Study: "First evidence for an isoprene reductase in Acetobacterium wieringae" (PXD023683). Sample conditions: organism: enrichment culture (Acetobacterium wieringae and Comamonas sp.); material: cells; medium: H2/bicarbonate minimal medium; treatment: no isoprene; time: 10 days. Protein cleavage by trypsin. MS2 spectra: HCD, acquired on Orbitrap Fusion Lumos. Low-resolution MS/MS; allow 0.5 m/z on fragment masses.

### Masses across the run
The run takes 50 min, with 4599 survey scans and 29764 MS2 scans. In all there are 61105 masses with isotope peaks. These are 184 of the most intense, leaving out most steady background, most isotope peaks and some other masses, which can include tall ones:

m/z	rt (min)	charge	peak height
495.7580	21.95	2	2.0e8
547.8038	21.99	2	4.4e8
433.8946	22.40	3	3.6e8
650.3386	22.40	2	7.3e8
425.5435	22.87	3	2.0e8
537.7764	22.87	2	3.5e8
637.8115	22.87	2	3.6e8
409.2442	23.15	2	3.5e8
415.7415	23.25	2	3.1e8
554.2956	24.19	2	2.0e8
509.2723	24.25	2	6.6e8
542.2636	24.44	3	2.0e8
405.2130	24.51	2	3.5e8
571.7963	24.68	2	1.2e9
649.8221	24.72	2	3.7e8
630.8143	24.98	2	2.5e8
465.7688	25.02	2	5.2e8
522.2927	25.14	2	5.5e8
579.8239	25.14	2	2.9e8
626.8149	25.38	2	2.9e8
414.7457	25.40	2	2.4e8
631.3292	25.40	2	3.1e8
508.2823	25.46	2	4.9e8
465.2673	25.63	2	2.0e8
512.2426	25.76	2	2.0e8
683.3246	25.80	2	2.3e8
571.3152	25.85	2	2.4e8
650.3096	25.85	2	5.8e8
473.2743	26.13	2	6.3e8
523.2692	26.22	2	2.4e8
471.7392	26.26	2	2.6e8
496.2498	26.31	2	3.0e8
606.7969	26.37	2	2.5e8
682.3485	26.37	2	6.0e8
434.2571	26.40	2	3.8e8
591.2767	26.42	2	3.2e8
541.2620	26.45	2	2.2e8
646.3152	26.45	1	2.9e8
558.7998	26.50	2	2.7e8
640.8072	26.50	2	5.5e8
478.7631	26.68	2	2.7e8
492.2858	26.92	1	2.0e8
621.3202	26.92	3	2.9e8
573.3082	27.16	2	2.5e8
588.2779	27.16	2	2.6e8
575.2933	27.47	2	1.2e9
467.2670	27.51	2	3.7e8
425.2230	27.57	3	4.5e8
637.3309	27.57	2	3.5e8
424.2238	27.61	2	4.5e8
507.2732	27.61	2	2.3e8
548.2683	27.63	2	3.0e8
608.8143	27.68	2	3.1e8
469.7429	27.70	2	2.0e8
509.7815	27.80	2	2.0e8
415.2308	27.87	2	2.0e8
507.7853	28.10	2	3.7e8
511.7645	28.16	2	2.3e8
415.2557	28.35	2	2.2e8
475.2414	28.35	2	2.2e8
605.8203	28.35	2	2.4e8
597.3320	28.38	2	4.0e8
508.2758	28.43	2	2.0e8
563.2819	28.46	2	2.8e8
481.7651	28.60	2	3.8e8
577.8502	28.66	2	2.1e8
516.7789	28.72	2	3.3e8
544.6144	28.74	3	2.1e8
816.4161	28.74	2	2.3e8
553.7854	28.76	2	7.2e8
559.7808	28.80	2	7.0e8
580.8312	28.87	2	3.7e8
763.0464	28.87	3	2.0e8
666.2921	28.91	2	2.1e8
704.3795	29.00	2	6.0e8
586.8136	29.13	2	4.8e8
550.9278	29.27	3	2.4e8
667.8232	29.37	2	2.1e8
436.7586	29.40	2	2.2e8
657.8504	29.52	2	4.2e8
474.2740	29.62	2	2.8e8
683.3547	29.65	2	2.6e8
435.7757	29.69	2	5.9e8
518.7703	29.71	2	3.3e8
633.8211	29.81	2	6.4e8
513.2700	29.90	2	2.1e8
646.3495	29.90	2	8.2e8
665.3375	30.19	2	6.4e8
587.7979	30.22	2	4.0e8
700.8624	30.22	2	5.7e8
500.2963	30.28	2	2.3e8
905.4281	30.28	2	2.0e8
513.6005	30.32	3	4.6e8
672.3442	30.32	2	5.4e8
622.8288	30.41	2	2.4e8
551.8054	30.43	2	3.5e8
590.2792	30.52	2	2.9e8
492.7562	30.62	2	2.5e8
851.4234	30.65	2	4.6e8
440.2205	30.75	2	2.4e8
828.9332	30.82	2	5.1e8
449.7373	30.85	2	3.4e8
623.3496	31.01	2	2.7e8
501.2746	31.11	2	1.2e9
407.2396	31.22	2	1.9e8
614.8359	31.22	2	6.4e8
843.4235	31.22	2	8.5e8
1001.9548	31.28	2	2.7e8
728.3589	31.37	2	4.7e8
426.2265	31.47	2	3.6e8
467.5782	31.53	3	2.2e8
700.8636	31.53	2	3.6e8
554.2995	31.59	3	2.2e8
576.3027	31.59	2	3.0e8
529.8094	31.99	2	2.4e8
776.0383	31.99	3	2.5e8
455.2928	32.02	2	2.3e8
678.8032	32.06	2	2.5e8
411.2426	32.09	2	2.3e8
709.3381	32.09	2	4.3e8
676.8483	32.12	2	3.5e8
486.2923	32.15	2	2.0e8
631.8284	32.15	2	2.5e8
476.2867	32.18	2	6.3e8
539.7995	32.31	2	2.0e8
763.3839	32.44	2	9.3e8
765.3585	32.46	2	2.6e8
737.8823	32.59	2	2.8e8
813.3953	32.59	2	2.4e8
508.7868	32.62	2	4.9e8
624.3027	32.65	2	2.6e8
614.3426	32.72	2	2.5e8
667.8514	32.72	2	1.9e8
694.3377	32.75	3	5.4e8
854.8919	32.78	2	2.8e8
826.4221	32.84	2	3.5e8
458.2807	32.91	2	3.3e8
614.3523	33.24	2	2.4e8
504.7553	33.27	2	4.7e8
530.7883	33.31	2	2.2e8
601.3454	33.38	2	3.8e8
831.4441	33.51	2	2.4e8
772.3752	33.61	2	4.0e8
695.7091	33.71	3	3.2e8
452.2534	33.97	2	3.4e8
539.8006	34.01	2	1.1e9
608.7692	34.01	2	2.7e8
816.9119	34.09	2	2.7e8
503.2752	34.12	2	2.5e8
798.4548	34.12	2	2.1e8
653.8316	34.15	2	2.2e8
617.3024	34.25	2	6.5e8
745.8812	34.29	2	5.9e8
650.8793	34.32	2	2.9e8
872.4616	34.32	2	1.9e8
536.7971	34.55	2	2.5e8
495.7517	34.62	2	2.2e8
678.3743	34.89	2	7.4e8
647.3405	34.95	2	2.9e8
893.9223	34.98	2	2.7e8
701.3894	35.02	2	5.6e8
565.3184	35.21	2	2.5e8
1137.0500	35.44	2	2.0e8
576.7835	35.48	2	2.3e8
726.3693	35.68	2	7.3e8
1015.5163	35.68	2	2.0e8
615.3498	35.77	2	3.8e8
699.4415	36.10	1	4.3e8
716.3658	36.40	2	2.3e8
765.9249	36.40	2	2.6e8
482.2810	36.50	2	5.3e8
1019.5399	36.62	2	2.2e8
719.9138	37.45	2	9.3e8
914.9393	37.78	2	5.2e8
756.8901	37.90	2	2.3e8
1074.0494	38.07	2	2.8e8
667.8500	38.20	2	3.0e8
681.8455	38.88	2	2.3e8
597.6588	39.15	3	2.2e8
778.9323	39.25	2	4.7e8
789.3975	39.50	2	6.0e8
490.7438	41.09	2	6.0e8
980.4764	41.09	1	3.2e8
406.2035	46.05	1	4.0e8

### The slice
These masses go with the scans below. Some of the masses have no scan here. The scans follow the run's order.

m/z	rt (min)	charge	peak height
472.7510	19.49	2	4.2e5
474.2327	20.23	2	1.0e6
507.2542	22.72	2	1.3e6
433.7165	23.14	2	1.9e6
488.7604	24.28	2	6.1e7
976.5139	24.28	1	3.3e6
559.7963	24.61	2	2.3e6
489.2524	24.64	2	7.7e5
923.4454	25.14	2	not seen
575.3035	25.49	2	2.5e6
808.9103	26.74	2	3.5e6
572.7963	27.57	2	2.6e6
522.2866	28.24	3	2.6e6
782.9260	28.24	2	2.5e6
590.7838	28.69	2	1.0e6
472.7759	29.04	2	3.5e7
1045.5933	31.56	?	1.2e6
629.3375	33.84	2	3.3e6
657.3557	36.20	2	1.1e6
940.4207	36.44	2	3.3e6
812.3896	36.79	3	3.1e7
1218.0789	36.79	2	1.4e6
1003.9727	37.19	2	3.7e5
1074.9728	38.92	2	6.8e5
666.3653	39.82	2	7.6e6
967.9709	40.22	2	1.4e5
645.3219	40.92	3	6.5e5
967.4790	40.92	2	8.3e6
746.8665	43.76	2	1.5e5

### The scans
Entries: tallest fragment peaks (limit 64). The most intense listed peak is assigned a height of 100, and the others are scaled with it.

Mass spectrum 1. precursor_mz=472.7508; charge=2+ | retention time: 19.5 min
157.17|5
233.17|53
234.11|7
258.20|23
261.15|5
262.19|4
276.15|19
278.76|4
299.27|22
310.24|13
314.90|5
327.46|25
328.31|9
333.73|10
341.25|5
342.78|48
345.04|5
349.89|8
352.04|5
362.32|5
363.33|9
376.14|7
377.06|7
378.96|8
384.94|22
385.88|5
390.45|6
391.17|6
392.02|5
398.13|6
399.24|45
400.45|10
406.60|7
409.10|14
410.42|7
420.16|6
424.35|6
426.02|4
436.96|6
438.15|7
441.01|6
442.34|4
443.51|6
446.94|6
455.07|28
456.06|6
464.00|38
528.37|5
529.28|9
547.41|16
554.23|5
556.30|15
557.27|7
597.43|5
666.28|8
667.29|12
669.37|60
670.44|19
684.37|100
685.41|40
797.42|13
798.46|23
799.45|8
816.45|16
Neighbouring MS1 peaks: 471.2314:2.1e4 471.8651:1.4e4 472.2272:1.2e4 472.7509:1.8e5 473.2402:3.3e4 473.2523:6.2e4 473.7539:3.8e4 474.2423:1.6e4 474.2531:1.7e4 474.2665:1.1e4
Assignments:
y2 276.15
y3 391.17
y4 547.41
y5 684.37
y5 2+ 342.78
y6 797.42
y6 2+ 399.24
b2 261.15
b5 669.37
b6 798.46
y2-H2O 258.20
y4-H2O 529.28
y5-NH3 667.29
y5-H2O 2+ 333.73
a2 233.17
precursor-H2O 2+ 464.00
b5 M+1 670.44
y5 M+1 685.41
b6 M+1 799.45
First choice: FIHRDEK
Match probability: 90%

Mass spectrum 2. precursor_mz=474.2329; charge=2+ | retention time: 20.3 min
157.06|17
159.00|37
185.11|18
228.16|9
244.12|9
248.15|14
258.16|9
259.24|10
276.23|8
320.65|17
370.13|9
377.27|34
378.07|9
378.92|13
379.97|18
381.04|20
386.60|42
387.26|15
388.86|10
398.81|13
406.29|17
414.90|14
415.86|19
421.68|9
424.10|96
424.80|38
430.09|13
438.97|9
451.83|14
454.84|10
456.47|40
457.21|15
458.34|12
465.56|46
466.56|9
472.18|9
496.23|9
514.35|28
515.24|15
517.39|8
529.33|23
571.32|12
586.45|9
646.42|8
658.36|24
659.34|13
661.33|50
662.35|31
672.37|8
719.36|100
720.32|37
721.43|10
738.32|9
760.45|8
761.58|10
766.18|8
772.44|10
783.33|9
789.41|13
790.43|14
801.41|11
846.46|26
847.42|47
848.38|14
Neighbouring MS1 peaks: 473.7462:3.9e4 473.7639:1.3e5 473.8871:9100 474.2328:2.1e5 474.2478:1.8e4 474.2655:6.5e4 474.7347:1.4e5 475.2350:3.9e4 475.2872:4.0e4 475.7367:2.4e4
Assignments:
y2 276.23
y3 377.27
y4 514.35
y5 661.33
y6 789.41
y7 846.46
y7 2+ 424.10
b2 159.00
b5 571.32
b6 672.37
b7 801.41
y6-NH3 772.44
a3 or y2-NH3 259.24
precursor-H2O 2+ 465.56
First choice: TGQFHTEK
Match probability: 99%

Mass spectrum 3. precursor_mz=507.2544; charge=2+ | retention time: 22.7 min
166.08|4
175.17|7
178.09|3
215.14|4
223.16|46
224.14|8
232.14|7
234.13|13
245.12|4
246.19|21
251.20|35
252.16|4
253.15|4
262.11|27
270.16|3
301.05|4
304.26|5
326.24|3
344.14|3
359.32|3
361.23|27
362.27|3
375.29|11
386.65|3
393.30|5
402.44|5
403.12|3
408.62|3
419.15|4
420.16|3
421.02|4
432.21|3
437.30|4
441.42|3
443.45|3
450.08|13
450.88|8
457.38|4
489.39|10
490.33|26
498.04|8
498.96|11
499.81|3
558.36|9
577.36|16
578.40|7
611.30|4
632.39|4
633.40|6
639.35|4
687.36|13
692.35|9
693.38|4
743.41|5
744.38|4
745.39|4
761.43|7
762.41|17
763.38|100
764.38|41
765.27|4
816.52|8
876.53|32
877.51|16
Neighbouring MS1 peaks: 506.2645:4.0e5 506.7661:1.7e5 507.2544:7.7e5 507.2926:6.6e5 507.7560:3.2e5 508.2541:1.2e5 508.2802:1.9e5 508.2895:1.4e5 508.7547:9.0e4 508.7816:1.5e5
Assignments:
y1 175.17
y2 262.11
y3 375.29
y4 490.33
y5 577.36
y6 692.35
y7 763.38
y8 876.53
b2 251.20
b4 437.30
b6 639.35
y2-NH3 245.12
b2-NH3 234.13
b3-H2O 304.26
b4-H2O 419.15
a2 223.16
a6 611.30
y5 M+1 578.40
y6 M+1 693.38
y7 M+1 764.38
y8 M+1 877.51
First choice: HIADSDLSR
Match probability: 99%

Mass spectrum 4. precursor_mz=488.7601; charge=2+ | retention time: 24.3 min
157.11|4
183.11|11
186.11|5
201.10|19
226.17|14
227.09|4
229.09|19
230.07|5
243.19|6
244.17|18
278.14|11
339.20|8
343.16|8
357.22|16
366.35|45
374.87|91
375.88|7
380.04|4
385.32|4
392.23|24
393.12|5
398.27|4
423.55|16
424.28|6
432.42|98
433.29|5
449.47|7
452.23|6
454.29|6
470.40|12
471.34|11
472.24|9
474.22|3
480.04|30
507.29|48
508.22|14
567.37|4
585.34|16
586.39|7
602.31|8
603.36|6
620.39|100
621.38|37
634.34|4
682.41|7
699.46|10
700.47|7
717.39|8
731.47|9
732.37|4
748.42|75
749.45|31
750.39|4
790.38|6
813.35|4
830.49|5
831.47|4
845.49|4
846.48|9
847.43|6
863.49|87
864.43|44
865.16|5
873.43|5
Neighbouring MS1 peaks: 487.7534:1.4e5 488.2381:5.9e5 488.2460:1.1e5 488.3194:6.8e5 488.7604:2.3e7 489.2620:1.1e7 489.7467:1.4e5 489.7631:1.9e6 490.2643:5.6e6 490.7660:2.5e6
Assignments:
y2 278.14
y3 392.23
y4 507.29
y5 620.39
y6 748.42
y6 2+ 374.87
y7 863.49
y7 2+ 432.42
b2 229.09
b3 357.22
b4 470.40
b5 585.34
b6 699.46
b7 830.49
y5-H2O 602.31
y6-NH3 731.47
y7-H2O 845.49
y7-NH3 846.48
b3-H2O 339.20
b4-H2O 452.23
b5-H2O 567.37
b6-NH3 682.41
b7-NH3 813.35
a2 201.10
precursor-H2O 2+ 480.04
y3 M+1 393.12
y4 M+1 508.22
b5 M+1 586.39
y5 M+1 621.38
y6-NH3 M+1 732.37
y6 M+1 749.45
y7-NH3 M+1 847.43
y7 M+1 864.43
First choice: LDKLDNMK
Match probability: 99%

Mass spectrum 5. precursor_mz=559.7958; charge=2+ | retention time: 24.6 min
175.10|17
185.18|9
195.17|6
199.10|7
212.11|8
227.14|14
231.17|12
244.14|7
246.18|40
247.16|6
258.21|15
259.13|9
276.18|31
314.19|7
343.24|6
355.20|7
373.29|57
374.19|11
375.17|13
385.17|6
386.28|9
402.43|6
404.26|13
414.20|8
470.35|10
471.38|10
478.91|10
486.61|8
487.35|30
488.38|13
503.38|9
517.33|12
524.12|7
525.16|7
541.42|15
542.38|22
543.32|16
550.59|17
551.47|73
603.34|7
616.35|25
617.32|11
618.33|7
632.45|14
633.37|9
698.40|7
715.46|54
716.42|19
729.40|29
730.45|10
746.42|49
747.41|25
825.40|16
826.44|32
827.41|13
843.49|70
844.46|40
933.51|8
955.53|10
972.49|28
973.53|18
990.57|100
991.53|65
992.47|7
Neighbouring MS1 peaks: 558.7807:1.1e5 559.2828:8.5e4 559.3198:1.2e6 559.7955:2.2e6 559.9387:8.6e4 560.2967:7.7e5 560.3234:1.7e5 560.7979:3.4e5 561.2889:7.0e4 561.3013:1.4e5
Assignments:
y3 373.29
y4 487.35
y4 2+ 244.14
y5 616.35
y6 715.46
y7 843.49
y8 990.57
b3 404.26
b4 503.38
b5 632.45
b6 746.42
b8 972.49
y3-H2O 355.20
y6-NH3 698.40
b3-H2O 386.28
b6-NH3 729.40
b8-NH3 955.53
b2-H2O or y2-H2O 258.21
y2 or b2 276.18
b7-H2O or y7-H2O 825.40
b7-NH3 or y7-NH3 826.44
y3 M+1 374.19
y4 M+1 488.38
y5 M+1 617.32
y6 M+1 716.42
b6-NH3 M+1 730.45
b6 M+1 747.41
y7 M+1 844.46
y8 M+1 991.53
First choice: KFQVENPEK
Match probability: 99%

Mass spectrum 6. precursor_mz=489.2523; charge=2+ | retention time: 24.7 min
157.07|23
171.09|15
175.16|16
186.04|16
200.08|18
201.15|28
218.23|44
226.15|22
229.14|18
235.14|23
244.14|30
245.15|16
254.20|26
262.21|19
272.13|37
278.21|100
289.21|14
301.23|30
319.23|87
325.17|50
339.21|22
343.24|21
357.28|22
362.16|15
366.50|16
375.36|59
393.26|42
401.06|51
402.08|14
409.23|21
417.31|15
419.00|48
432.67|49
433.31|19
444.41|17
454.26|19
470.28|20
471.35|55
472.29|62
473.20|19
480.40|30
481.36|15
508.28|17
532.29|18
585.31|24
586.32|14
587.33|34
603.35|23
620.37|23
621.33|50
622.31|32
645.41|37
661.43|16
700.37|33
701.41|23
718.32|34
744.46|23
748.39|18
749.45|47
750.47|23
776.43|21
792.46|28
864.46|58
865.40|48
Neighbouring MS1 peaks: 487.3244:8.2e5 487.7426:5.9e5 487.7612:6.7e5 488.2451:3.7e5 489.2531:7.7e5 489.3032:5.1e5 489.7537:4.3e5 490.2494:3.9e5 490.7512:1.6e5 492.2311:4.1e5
Against scan 4, this peptide measures about 0.98 Da heavier. Recurring here: that scan's b2, b3, b4, b5, y2, y6 2+ and y7 2+.
Assignments:
y2 278.21
y3 393.26
y4 508.28
y5 621.33
y6 749.45
y6 2+ 375.36
y7 864.46
y7 2+ 432.67
b2 229.14
b3 357.28
b4 470.28
b5 585.31
b6 700.37
y5-H2O 603.35
b3-H2O 339.21
a2 201.15
precursor-H2O 2+ 480.40
y6 M+1 750.47
First choice: LDKLDN(+0.98)MK
Match probability: 99%

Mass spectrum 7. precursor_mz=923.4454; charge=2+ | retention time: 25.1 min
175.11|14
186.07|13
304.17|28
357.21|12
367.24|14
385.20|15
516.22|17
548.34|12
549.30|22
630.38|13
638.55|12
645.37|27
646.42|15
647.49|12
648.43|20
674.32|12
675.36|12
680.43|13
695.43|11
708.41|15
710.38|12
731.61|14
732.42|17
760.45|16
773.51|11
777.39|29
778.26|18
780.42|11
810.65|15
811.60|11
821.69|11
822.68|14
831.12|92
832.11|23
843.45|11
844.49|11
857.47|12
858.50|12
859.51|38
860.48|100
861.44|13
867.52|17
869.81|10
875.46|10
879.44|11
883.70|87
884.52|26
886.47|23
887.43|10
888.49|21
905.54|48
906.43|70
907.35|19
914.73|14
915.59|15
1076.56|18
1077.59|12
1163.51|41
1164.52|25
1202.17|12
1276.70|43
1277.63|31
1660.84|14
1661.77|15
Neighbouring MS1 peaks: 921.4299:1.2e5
Assignments:
y1 175.11
y2 304.17
y4 516.22
y5 645.37
y6 760.45
y7 888.49
y9 1076.56
y10 1163.51
y11 1276.70
y15 1660.84
y15 2+ 831.12
b2 186.07
b4-NH3 367.24
precursor-H2O 2+ 914.73
y9 M+1 1077.59
y10 M+1 1164.52
y11 M+1 1277.63
y15 M+1 1661.77
First choice: GQPTSVISTSKDEPDER
Match probability: 99%

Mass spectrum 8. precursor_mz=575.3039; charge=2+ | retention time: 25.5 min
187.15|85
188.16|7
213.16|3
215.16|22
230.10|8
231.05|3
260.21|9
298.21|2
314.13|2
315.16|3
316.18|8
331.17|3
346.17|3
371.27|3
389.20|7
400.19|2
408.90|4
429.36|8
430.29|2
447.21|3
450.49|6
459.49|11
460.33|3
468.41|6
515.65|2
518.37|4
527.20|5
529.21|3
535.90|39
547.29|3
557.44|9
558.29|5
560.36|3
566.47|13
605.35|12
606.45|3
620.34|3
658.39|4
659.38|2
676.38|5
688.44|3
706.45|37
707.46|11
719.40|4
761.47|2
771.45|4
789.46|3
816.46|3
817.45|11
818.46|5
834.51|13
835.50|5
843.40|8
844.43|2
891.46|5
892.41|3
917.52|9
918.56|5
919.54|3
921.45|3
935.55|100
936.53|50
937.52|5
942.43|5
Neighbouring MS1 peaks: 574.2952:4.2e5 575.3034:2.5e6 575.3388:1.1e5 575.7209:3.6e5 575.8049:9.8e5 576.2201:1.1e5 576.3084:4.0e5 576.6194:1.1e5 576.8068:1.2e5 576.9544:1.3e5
Assignments:
y2 260.21
y3 389.20
y4 518.37
y5 605.35
y6 706.45
y7 834.51
y8 935.55
b2 215.16
b3 316.18
b7 761.47
y3-H2O 371.27
y6-H2O 688.44
y7-H2O 816.46
y7-NH3 817.45
y8-H2O 917.52
y8-H2O 2+ 459.49
b3-H2O 298.21
a2 187.15
precursor-H2O 2+ 566.47
y5 M+1 606.45
y6 M+1 707.46
y7-NH3 M+1 818.46
y7 M+1 835.50
y8 M+1 936.53
First choice: TITQTSEELK
Match probability: 98%

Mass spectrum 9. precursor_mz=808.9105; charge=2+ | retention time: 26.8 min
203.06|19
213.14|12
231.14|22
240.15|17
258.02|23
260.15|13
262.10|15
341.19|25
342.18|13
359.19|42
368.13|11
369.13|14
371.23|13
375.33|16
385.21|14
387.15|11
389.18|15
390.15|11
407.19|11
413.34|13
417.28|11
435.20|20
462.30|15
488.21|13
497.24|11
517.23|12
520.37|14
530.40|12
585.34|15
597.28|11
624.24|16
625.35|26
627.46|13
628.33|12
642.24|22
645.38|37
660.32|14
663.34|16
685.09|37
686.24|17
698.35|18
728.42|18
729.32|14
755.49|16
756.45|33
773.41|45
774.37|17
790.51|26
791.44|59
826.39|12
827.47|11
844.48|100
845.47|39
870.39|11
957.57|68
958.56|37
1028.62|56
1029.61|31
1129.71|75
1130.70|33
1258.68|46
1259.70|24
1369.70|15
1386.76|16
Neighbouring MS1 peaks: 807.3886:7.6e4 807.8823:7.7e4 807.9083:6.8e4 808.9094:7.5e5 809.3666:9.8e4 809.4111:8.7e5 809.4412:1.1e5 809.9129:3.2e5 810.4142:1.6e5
Assignments:
y2 260.15
y3 389.18
y4 517.23
y5 645.38
y7 844.48
y8 957.57
y9 1028.62
y10 1129.71
y11 1258.68
y12 1386.76
b2 231.14
b3 359.19
b4 488.21
b6 660.32
y3-H2O 371.23
y5-H2O 627.46
y12-NH3 1369.70
y12-H2O 2+ 685.09
b2-H2O 213.14
b3-H2O 341.19
b6-H2O 642.24
b8-H2O 826.39
a2 203.06
y6-H2O or b7-H2O 755.49
y6-NH3 or b7-NH3 756.45
y6 or b7 773.41
y7 M+1 845.47
y8 M+1 958.56
y9 M+1 1029.61
y10 M+1 1130.70
y11 M+1 1259.70
First choice: TEQETALAQQQEIK
Match probability: 99%

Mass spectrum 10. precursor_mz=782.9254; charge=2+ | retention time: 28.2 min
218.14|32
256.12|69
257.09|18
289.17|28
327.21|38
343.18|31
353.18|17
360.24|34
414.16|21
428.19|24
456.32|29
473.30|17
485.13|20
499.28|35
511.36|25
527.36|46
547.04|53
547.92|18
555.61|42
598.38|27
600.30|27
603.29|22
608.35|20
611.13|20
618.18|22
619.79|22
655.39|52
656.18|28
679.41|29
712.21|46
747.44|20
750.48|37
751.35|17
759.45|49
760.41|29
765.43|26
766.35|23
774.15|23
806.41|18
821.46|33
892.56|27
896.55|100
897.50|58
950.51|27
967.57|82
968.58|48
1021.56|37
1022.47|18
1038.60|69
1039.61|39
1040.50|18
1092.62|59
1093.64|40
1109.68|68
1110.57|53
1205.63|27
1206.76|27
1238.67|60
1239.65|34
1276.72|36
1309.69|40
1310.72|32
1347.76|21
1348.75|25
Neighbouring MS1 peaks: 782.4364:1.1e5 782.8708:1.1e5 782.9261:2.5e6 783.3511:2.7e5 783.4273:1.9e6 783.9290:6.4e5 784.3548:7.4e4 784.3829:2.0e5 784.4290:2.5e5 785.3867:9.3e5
Assignments:
y2 218.14
y3 289.17
y4 360.24
y5 473.30
y8 759.45
y9 896.55
y10 967.57
y11 1038.60
y12 1109.68
y12 2+ 555.61
y13 1238.67
y13 2+ 619.79
y14 1309.69
y15 2+ 712.21
y16 2+ 747.44
b3 256.12
b4 327.21
b5 456.32
b6 527.36
b7 598.38
b9 806.41
b11 1021.56
b12 1092.62
b12 2+ 547.04
b13 1205.63
b14 1276.72
b15 1347.76
y10-NH3 950.51
a5 428.19
a6 499.28
y14 2+ or y7-NH3 655.39
precursor-H2O 2+ 774.15
y8 M+1 760.41
y9 M+1 897.50
y10 M+1 968.58
b11 M+1 1022.47
y11 M+1 1039.61
b12 M+1 1093.64
y12 M+1 1110.57
y13 M+1 1239.65
y14 M+1 1310.72
First choice: AALAEAAAHSQALAAAK
Match probability: 99%

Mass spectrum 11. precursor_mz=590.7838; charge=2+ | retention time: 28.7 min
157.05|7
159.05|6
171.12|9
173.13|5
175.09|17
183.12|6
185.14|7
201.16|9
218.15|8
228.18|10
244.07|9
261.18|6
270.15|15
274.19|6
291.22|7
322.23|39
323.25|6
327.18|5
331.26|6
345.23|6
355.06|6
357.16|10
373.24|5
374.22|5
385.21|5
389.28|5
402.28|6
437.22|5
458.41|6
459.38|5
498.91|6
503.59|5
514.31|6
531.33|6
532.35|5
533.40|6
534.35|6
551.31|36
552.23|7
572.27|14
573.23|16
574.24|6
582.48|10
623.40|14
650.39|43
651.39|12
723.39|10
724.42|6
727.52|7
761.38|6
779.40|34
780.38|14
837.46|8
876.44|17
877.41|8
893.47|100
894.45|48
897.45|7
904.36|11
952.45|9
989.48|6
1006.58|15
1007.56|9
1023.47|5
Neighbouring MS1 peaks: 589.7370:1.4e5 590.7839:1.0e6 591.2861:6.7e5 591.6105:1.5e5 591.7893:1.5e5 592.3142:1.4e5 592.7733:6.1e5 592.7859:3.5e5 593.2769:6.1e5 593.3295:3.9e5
Assignments:
y2 322.23
y3 437.22
y4 551.31
y5 650.39
y6 779.40
y7 893.47
y8 1006.58
b4 402.28
b5 531.33
y4-H2O 533.40
y4-NH3 534.35
y6-H2O 761.38
y7-NH3 876.44
b3-H2O 270.15
b4-NH3 385.21
b5-NH3 514.31
b2 or y1 175.09
y4 M+1 552.23
y5 M+1 651.39
y6 M+1 780.38
y7-NH3 M+1 877.41
y7 M+1 894.45
y8 M+1 1007.56
First choice: SSINEVNDFR
Match probability: 99%

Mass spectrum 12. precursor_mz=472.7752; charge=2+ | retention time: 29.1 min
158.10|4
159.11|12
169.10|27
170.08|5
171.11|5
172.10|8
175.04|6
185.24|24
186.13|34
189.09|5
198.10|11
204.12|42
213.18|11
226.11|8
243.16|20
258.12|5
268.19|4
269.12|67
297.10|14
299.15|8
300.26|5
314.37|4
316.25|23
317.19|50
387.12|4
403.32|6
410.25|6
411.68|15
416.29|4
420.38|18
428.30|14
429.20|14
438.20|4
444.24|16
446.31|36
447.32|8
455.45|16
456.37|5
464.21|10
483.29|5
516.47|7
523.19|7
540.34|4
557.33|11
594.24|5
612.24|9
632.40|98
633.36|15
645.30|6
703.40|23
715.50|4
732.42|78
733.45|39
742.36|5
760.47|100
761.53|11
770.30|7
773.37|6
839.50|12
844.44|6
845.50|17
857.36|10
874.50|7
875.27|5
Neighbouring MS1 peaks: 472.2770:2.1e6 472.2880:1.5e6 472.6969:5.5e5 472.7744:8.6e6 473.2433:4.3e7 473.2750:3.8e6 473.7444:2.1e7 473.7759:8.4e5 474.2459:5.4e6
Assignments: none made
First choice: unidentified

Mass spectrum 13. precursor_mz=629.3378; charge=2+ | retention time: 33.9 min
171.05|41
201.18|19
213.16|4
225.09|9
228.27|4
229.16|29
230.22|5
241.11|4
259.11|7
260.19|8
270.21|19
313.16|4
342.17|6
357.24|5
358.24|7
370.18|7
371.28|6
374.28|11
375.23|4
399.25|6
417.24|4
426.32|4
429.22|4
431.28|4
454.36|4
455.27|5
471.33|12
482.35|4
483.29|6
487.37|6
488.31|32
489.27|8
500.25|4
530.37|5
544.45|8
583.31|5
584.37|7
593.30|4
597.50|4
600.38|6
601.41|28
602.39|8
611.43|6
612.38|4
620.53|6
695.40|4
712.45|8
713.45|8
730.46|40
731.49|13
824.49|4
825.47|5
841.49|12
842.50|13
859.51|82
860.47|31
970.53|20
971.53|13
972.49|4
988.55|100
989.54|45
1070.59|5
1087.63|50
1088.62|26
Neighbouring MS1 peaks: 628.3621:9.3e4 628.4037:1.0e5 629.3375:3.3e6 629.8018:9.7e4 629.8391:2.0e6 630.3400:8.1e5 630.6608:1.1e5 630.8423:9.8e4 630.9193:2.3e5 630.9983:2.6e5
Assignments:
y2 260.19
y3 374.28
y4 488.31
y5 601.41
y6 730.46
y7 859.51
y8 988.55
y9 1087.63
y9 2+ 544.45
b2 171.05
b3 270.21
b4 399.25
y4-NH3 471.33
y5-NH3 584.37
y6-H2O 712.45
y6-NH3 713.45
y7-H2O 841.49
y7-NH3 842.50
y9-NH3 1070.59
y8-H2O or a9 970.53
precursor-H2O 2+ 620.53
y3 M+1 375.23
y4 M+1 489.27
y5 M+1 602.39
y6 M+1 731.49
y7 M+1 860.47
y8 M+1 989.54
y9 M+1 1088.62
First choice: GIVEEEINNLK
Match probability: 99%

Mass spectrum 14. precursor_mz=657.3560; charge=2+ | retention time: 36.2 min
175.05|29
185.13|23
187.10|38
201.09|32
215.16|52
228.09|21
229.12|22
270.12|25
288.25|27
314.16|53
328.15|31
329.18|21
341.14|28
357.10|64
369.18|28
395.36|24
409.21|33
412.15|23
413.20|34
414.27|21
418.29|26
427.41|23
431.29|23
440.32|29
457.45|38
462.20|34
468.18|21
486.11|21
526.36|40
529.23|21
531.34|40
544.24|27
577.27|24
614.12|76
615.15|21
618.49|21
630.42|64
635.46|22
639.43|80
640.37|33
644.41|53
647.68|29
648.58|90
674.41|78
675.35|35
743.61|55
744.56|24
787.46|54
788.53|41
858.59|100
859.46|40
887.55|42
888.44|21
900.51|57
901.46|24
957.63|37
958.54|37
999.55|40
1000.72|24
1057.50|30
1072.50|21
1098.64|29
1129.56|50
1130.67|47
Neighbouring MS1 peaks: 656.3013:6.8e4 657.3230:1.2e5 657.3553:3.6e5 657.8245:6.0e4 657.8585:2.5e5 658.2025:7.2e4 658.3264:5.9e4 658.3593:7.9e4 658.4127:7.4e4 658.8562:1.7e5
Assignments:
y1 175.05
y4 418.29
y5 531.34
y6 644.41
y7 743.61
y8 858.59
y9 957.63
y10 1072.50
y11 1129.56
y12 2+ 614.12
b2 185.13
b4 357.10
precursor-H2O 2+ 648.58
y7 M+1 744.56
y8 M+1 859.46
First choice: SPGDVDVLLAATR
Match probability: 99%

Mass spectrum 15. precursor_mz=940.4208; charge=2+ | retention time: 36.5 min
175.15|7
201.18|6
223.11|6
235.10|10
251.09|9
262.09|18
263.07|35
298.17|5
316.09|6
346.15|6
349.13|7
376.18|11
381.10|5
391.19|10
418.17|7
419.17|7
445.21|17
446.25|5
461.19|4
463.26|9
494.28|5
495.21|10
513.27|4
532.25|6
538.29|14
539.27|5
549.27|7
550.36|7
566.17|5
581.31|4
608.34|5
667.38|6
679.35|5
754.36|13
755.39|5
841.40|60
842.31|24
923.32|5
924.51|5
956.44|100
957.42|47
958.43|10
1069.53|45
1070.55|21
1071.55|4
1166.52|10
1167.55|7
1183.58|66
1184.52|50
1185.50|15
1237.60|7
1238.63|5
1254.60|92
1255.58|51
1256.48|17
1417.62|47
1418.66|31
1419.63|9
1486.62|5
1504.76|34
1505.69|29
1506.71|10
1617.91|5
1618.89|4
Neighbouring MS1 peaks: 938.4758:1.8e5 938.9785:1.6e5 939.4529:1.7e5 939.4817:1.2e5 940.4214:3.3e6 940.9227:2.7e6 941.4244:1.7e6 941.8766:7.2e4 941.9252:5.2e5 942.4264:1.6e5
Assignments:
y1 175.15
y2 262.09
y3 391.19
y4 538.29
y5 667.38
y6 754.36
y7 841.40
y8 956.44
y9 1069.53
y10 1183.58
y11 1254.60
y12 1417.62
y13 1504.76
y14 1617.91
b2 263.07
b3 376.18
b4 463.26
b8 924.51
y10-NH3 1166.52
y11-NH3 1237.60
y13-H2O 1486.62
b4-H2O 445.21
b5-H2O 608.34
b6-H2O 679.35
a2 235.10
y4 M+1 539.27
y6 M+1 755.39
y7 M+1 842.31
y8 M+1 957.42
y9 M+1 1070.55
y10-NH3 M+1 1167.55
y10 M+1 1184.52
y11-NH3 M+1 1238.63
y11 M+1 1255.58
y12 M+1 1418.66
y13 M+1 1505.69
y14 M+1 1618.89
First choice: FDLSYANIDSSEFESR
Match probability: 99%

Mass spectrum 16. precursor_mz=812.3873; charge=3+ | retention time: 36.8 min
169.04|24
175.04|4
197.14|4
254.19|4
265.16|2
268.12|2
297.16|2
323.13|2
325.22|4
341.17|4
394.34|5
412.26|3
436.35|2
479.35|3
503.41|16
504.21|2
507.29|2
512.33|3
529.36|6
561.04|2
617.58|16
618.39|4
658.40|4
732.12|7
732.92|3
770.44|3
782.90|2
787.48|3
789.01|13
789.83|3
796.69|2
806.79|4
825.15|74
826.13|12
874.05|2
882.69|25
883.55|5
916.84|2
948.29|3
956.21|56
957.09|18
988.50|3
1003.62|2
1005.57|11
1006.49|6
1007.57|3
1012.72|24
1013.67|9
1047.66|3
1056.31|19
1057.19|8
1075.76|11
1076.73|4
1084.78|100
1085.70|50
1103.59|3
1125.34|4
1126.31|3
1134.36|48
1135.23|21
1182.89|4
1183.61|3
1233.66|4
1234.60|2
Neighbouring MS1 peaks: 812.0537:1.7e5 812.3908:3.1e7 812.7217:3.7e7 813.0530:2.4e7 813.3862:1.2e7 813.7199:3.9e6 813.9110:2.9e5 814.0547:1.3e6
Assignments:
y1 175.04
y4 529.36
y8 1005.57
y8 2+ 503.41
y9 2+ 561.04
y10 1233.66
y10 2+ 617.58
y12 2+ 732.12
y13 2+ 796.69
y15 2+ 882.69
y16 2+ 956.21
y17 2+ 1012.72
y18 2+ 1056.31
y19 2+ 1084.78
y20 2+ 1134.36
y21 2+ 1182.89
y21 3+ 789.01
b2 169.04
b3 268.12
b4 325.22
b5 412.26
y4-NH3 512.33
y8-NH3 988.50
y9-NH3 1103.59
y19-H2O 2+ 1075.76
b6-H2O 507.29
y14 2+ or b16 2+ 825.15
y8 M+1 1006.49
y10 M+1 1234.60
First choice: APVGSIFDGENDLDAFEEPTRR
Match probability: 99%

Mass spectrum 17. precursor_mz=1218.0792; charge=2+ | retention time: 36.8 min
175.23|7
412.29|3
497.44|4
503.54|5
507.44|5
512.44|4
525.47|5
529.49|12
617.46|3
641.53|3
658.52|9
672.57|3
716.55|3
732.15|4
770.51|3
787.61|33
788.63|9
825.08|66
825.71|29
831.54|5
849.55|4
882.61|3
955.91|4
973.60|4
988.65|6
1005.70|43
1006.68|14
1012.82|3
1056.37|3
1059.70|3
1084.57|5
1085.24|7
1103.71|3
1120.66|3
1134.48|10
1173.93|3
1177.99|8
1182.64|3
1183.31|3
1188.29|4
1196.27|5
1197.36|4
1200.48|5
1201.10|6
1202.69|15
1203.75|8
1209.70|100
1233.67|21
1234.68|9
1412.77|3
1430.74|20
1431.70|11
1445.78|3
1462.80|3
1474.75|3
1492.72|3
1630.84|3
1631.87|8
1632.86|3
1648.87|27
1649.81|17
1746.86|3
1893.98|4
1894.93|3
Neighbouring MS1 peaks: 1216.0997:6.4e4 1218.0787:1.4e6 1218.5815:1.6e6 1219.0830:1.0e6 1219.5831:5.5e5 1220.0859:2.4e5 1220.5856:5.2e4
The same neutral mass as scan 16, at another charge and at about the same time. The peaks in common include scan 16's y10, y12 2+, y15 2+, y17 2+, y18 2+, y19 2+, y20 2+ and y21 2+.
Assignments:
y1 175.23
y4 529.49
y5 658.52
y8 1005.70
y9 1120.66
y10 1233.67
y12 1462.80
y12 2+ 732.15
y14 2+ 825.08
y15 2+ 882.61
y17 2+ 1012.82
y18 2+ 1056.37
y19 2+ 1084.57
y20 2+ 1134.48
y21 2+ 1182.64
b5 412.29
b6 525.47
b7 672.57
b10 973.60
b12 1202.69
b14 1430.74
y4-NH3 512.44
y5-NH3 641.53
y8-NH3 988.65
y9-NH3 1103.71
y12-NH3 1445.78
y15-NH3 1746.86
y16-NH3 1893.98
b6-H2O 507.44
b14-H2O 1412.77
a6 497.44
a11 1059.70
y6 or b8 787.61
y14 or b16 1648.87
y8 M+1 1006.68
b12 M+1 1203.75
y10 M+1 1234.68
b14 M+1 1431.70
y16-NH3 M+1 1894.93
First choice: APVGSIFDGENDLDAFEEPTRR
Match probability: 99%

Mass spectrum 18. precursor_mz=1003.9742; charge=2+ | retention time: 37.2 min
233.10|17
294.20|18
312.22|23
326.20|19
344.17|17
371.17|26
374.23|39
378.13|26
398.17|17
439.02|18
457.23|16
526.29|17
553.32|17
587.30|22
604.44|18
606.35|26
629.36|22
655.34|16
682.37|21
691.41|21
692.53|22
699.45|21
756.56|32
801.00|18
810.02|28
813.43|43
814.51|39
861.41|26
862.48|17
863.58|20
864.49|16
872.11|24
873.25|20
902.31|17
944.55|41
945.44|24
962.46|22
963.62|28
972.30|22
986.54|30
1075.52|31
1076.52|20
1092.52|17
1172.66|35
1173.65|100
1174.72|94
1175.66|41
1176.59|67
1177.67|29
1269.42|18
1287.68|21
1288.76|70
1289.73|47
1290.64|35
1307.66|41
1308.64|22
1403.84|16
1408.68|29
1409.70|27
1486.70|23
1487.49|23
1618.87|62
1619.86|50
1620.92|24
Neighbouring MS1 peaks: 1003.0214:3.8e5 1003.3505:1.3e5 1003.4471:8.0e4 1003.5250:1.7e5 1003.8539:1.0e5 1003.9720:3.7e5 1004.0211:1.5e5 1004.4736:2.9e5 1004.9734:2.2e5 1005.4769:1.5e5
Assignments:
y3 374.23
y6 699.45
y7 756.56
y8 813.43
y9 944.55
y10 1075.52
y11 1176.59
y12 1307.66
y13 1408.68
y15 1618.87
y15 2+ 810.02
b13 1308.64
b4-H2O 371.17
b7-H2O or y6-NH3 682.37
y9 M+1 945.44
y10 M+1 1076.52
y11 M+1 1177.67
y13 M+1 1409.70
y15 M+1 1619.86
First choice: GETTPLTMTMMGGPIDAQR
Match probability: 99%

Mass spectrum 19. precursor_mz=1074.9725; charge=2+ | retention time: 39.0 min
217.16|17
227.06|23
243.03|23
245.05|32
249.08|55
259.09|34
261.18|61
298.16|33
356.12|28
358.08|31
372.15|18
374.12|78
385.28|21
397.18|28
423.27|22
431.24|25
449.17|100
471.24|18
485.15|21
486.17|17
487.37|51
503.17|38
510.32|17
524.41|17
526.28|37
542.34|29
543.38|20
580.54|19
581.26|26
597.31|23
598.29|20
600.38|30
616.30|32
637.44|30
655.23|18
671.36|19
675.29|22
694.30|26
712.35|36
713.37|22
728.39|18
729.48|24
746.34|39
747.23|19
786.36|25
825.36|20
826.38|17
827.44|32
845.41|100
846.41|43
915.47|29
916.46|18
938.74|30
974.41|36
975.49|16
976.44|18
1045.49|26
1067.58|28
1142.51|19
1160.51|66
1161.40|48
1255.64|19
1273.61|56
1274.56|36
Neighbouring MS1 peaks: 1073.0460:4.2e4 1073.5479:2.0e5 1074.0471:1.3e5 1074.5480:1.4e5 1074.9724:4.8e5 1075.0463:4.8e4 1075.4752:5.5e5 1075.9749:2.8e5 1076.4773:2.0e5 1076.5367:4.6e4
Assignments:
y2 261.18
b2 249.08
b4 449.17
b6 675.29
b7 746.34
b8 845.41
b9 974.41
b10 1045.49
b11 1160.51
b12 1273.61
y3-H2O 372.15
b4-H2O 431.24
b7-H2O 728.39
b8-H2O 827.44
b11-H2O 1142.51
b12-H2O 1255.64
b7 M+1 747.23
b8 M+1 846.41
b9 M+1 975.49
b11 M+1 1161.40
b12 M+1 1274.56
First choice: M(+15.99)TAEPEAVEADLLEDEEIE
Match probability: 99%

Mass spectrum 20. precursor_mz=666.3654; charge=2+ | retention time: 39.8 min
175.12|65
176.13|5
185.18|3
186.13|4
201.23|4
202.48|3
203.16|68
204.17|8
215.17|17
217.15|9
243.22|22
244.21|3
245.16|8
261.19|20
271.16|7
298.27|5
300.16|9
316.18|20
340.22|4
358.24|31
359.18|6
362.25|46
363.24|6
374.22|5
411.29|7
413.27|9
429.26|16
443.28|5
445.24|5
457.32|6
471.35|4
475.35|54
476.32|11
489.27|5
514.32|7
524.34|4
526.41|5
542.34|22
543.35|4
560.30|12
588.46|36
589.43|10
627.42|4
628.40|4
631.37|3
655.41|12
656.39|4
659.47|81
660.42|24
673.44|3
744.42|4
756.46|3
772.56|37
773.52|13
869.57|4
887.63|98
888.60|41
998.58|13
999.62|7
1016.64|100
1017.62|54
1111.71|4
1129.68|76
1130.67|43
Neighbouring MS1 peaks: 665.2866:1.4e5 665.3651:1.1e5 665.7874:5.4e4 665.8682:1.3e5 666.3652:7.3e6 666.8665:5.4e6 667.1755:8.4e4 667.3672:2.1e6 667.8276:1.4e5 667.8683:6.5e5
Assignments:
y2 204.17
y3 261.19
y4 362.25
y5 475.35
y6 588.46
y7 659.47
y8 772.56
y9 887.63
y10 1016.64
y11 1129.68
b2 203.16
b3 316.18
b4 445.24
b5 560.30
b6 673.44
b7 744.42
y3-H2O 243.22
y5-H2O 457.32
y9-H2O 869.57
y10-H2O 998.58
y11-H2O 1111.71
b2-H2O 185.18
b3-H2O 298.27
b5-H2O 542.34
b6-H2O 655.41
a2 175.12
y4 M+1 363.24
y5 M+1 476.32
b5-H2O M+1 543.35
y6 M+1 589.43
y7 M+1 660.42
y8 M+1 773.52
y9 M+1 888.60
y10 M+1 1017.62
y11 M+1 1130.67
First choice: AMLEDIAILTGGK
Match probability: 99%

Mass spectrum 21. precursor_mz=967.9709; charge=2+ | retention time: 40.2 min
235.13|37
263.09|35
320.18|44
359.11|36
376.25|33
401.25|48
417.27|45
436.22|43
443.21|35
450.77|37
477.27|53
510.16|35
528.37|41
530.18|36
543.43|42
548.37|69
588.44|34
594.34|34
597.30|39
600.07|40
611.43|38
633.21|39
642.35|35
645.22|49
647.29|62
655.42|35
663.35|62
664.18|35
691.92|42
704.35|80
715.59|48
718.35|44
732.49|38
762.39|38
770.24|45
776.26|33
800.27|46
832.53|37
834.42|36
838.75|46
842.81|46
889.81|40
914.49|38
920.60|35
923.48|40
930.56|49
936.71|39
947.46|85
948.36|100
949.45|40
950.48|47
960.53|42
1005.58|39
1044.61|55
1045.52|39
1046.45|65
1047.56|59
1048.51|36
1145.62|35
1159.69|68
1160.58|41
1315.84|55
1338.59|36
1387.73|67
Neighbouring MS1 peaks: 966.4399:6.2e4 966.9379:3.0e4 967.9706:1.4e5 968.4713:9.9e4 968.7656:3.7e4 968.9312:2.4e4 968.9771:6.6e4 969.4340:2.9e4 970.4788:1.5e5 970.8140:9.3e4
Assignments:
y3 376.25
y4 477.27
y6 647.29
y7 718.35
y8 832.53
y9 947.46
y10 1046.45
y11 1159.69
y13 1387.73
b2 263.09
b3 320.18
b5 548.37
b6 663.35
b7 776.26
a2 235.13
b6 M+1 664.18
y11 M+1 1160.58
First choice: DFGDLDILVN(+0.98)NAGITNDK
Match probability: 90%
Could also be: DFGDLDILVNN(+0.98)AGITNDK 10%
Too few site-determining ions to place the modification firmly.

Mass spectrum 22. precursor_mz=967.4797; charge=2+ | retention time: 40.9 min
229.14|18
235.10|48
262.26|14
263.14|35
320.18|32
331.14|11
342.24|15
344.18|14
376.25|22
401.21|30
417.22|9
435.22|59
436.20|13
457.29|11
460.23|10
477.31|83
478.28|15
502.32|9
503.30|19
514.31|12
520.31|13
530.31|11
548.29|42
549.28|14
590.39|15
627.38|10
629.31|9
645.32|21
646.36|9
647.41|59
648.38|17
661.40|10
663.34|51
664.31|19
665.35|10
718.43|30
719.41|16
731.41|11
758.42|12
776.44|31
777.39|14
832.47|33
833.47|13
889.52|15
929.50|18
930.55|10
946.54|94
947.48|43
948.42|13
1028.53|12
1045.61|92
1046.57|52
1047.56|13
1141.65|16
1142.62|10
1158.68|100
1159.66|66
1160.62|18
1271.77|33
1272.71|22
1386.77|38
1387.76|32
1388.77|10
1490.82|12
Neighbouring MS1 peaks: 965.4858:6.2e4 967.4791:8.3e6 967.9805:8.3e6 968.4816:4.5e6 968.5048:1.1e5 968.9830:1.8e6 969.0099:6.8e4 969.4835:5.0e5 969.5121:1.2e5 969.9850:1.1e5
Relative to scan 21, this peptide measures about 0.98 Da lighter. Shared peaks include scan 21's b5, b6, b7, y3, y4, y6, y7 and y8.
Assignments:
y2 262.26
y3 376.25
y4 477.31
y5 590.39
y6 647.41
y7 718.43
y8 832.47
y9 946.54
y10 1045.61
y11 1158.68
y12 1271.77
y13 1386.77
b2 263.14
b3 320.18
b4 435.22
b5 548.29
b6 663.34
b7 776.44
b8 889.52
y4-NH3 460.23
y6-H2O 629.31
y9-NH3 929.50
y10-NH3 1028.53
y11-NH3 1141.65
b4-H2O 417.22
b5-H2O 530.31
b6-H2O 645.32
b7-H2O 758.42
a2 235.10
a5 520.31
b4 M+1 436.20
y4 M+1 478.28
b5 M+1 549.28
b6-H2O M+1 646.36
y6 M+1 648.38
b6 M+1 664.31
y7 M+1 719.41
b7 M+1 777.39
y8 M+1 833.47
y9-NH3 M+1 930.55
y9 M+1 947.48
y10 M+1 1046.57
y11-NH3 M+1 1142.62
y11 M+1 1159.66
y12 M+1 1272.71
y13 M+1 1387.76
First choice: DFGDLDILVNNAGITNDK
Match probability: 99%

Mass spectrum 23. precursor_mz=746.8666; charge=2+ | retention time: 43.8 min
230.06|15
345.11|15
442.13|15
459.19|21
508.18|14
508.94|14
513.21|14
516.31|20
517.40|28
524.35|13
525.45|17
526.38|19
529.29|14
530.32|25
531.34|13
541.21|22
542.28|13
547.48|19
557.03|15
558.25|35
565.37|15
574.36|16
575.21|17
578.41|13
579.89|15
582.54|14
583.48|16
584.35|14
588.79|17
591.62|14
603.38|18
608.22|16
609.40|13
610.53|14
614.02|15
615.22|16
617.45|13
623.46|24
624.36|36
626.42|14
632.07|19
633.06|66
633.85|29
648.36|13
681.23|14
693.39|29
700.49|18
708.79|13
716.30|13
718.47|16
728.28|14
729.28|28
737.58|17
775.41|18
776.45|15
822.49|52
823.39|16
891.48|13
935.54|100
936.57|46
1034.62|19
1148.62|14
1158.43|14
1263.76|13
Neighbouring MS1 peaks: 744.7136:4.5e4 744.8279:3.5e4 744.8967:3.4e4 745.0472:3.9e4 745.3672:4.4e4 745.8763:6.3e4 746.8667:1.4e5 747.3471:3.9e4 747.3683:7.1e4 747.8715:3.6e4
Assignments:
y4 530.32
y5 693.39
y6 822.49
y7 935.54
y8 1034.62
y9 1148.62
y10 1263.76
b2 230.06
b3 345.11
b4 459.19
b5 558.25
b4-NH3 442.13
b5-NH3 541.21
y6 M+1 823.39
y7 M+1 936.57
First choice: NN(+0.98)DNVIEYILER
Match probability: 65%
Could also be: N(+0.98)NDNVIEYILER 35%
Too few site-determining ions to place the modification firmly.

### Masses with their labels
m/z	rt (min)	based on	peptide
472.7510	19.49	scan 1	FIHRDEK
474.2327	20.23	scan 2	TGQFHTEK
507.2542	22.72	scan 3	HIADSDLSR
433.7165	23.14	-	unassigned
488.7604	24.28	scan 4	LDKLDNMK
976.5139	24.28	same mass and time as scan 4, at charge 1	LDKLDNMK
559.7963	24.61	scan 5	KFQVENPEK
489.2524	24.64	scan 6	LDKLDN(+0.98)MK
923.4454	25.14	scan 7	GQPTSVISTSKDEPDER
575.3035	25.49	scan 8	TITQTSEELK
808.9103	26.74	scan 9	TEQETALAQQQEIK
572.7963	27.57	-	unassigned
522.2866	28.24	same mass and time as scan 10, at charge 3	AALAEAAAHSQALAAAK
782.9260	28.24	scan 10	AALAEAAAHSQALAAAK
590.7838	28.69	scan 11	SSINEVNDFR
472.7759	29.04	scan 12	unassigned
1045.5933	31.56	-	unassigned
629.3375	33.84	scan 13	GIVEEEINNLK
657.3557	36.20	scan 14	SPGDVDVLLAATR
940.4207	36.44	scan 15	FDLSYANIDSSEFESR
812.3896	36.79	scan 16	APVGSIFDGENDLDAFEEPTRR
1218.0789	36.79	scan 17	APVGSIFDGENDLDAFEEPTRR
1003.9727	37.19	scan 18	GETTPLTMTMMGGPIDAQR
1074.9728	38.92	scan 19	M(+15.99)TAEPEAVEADLLEDEEIE
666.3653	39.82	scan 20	AMLEDIAILTGGK
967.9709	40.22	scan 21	DFGDLDILVN(+0.98)NAGITNDK (site uncertain)
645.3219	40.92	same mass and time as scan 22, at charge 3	DFGDLDILVNNAGITNDK
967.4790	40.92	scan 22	DFGDLDILVNNAGITNDK
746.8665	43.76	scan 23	NN(+0.98)DNVIEYILER (site uncertain)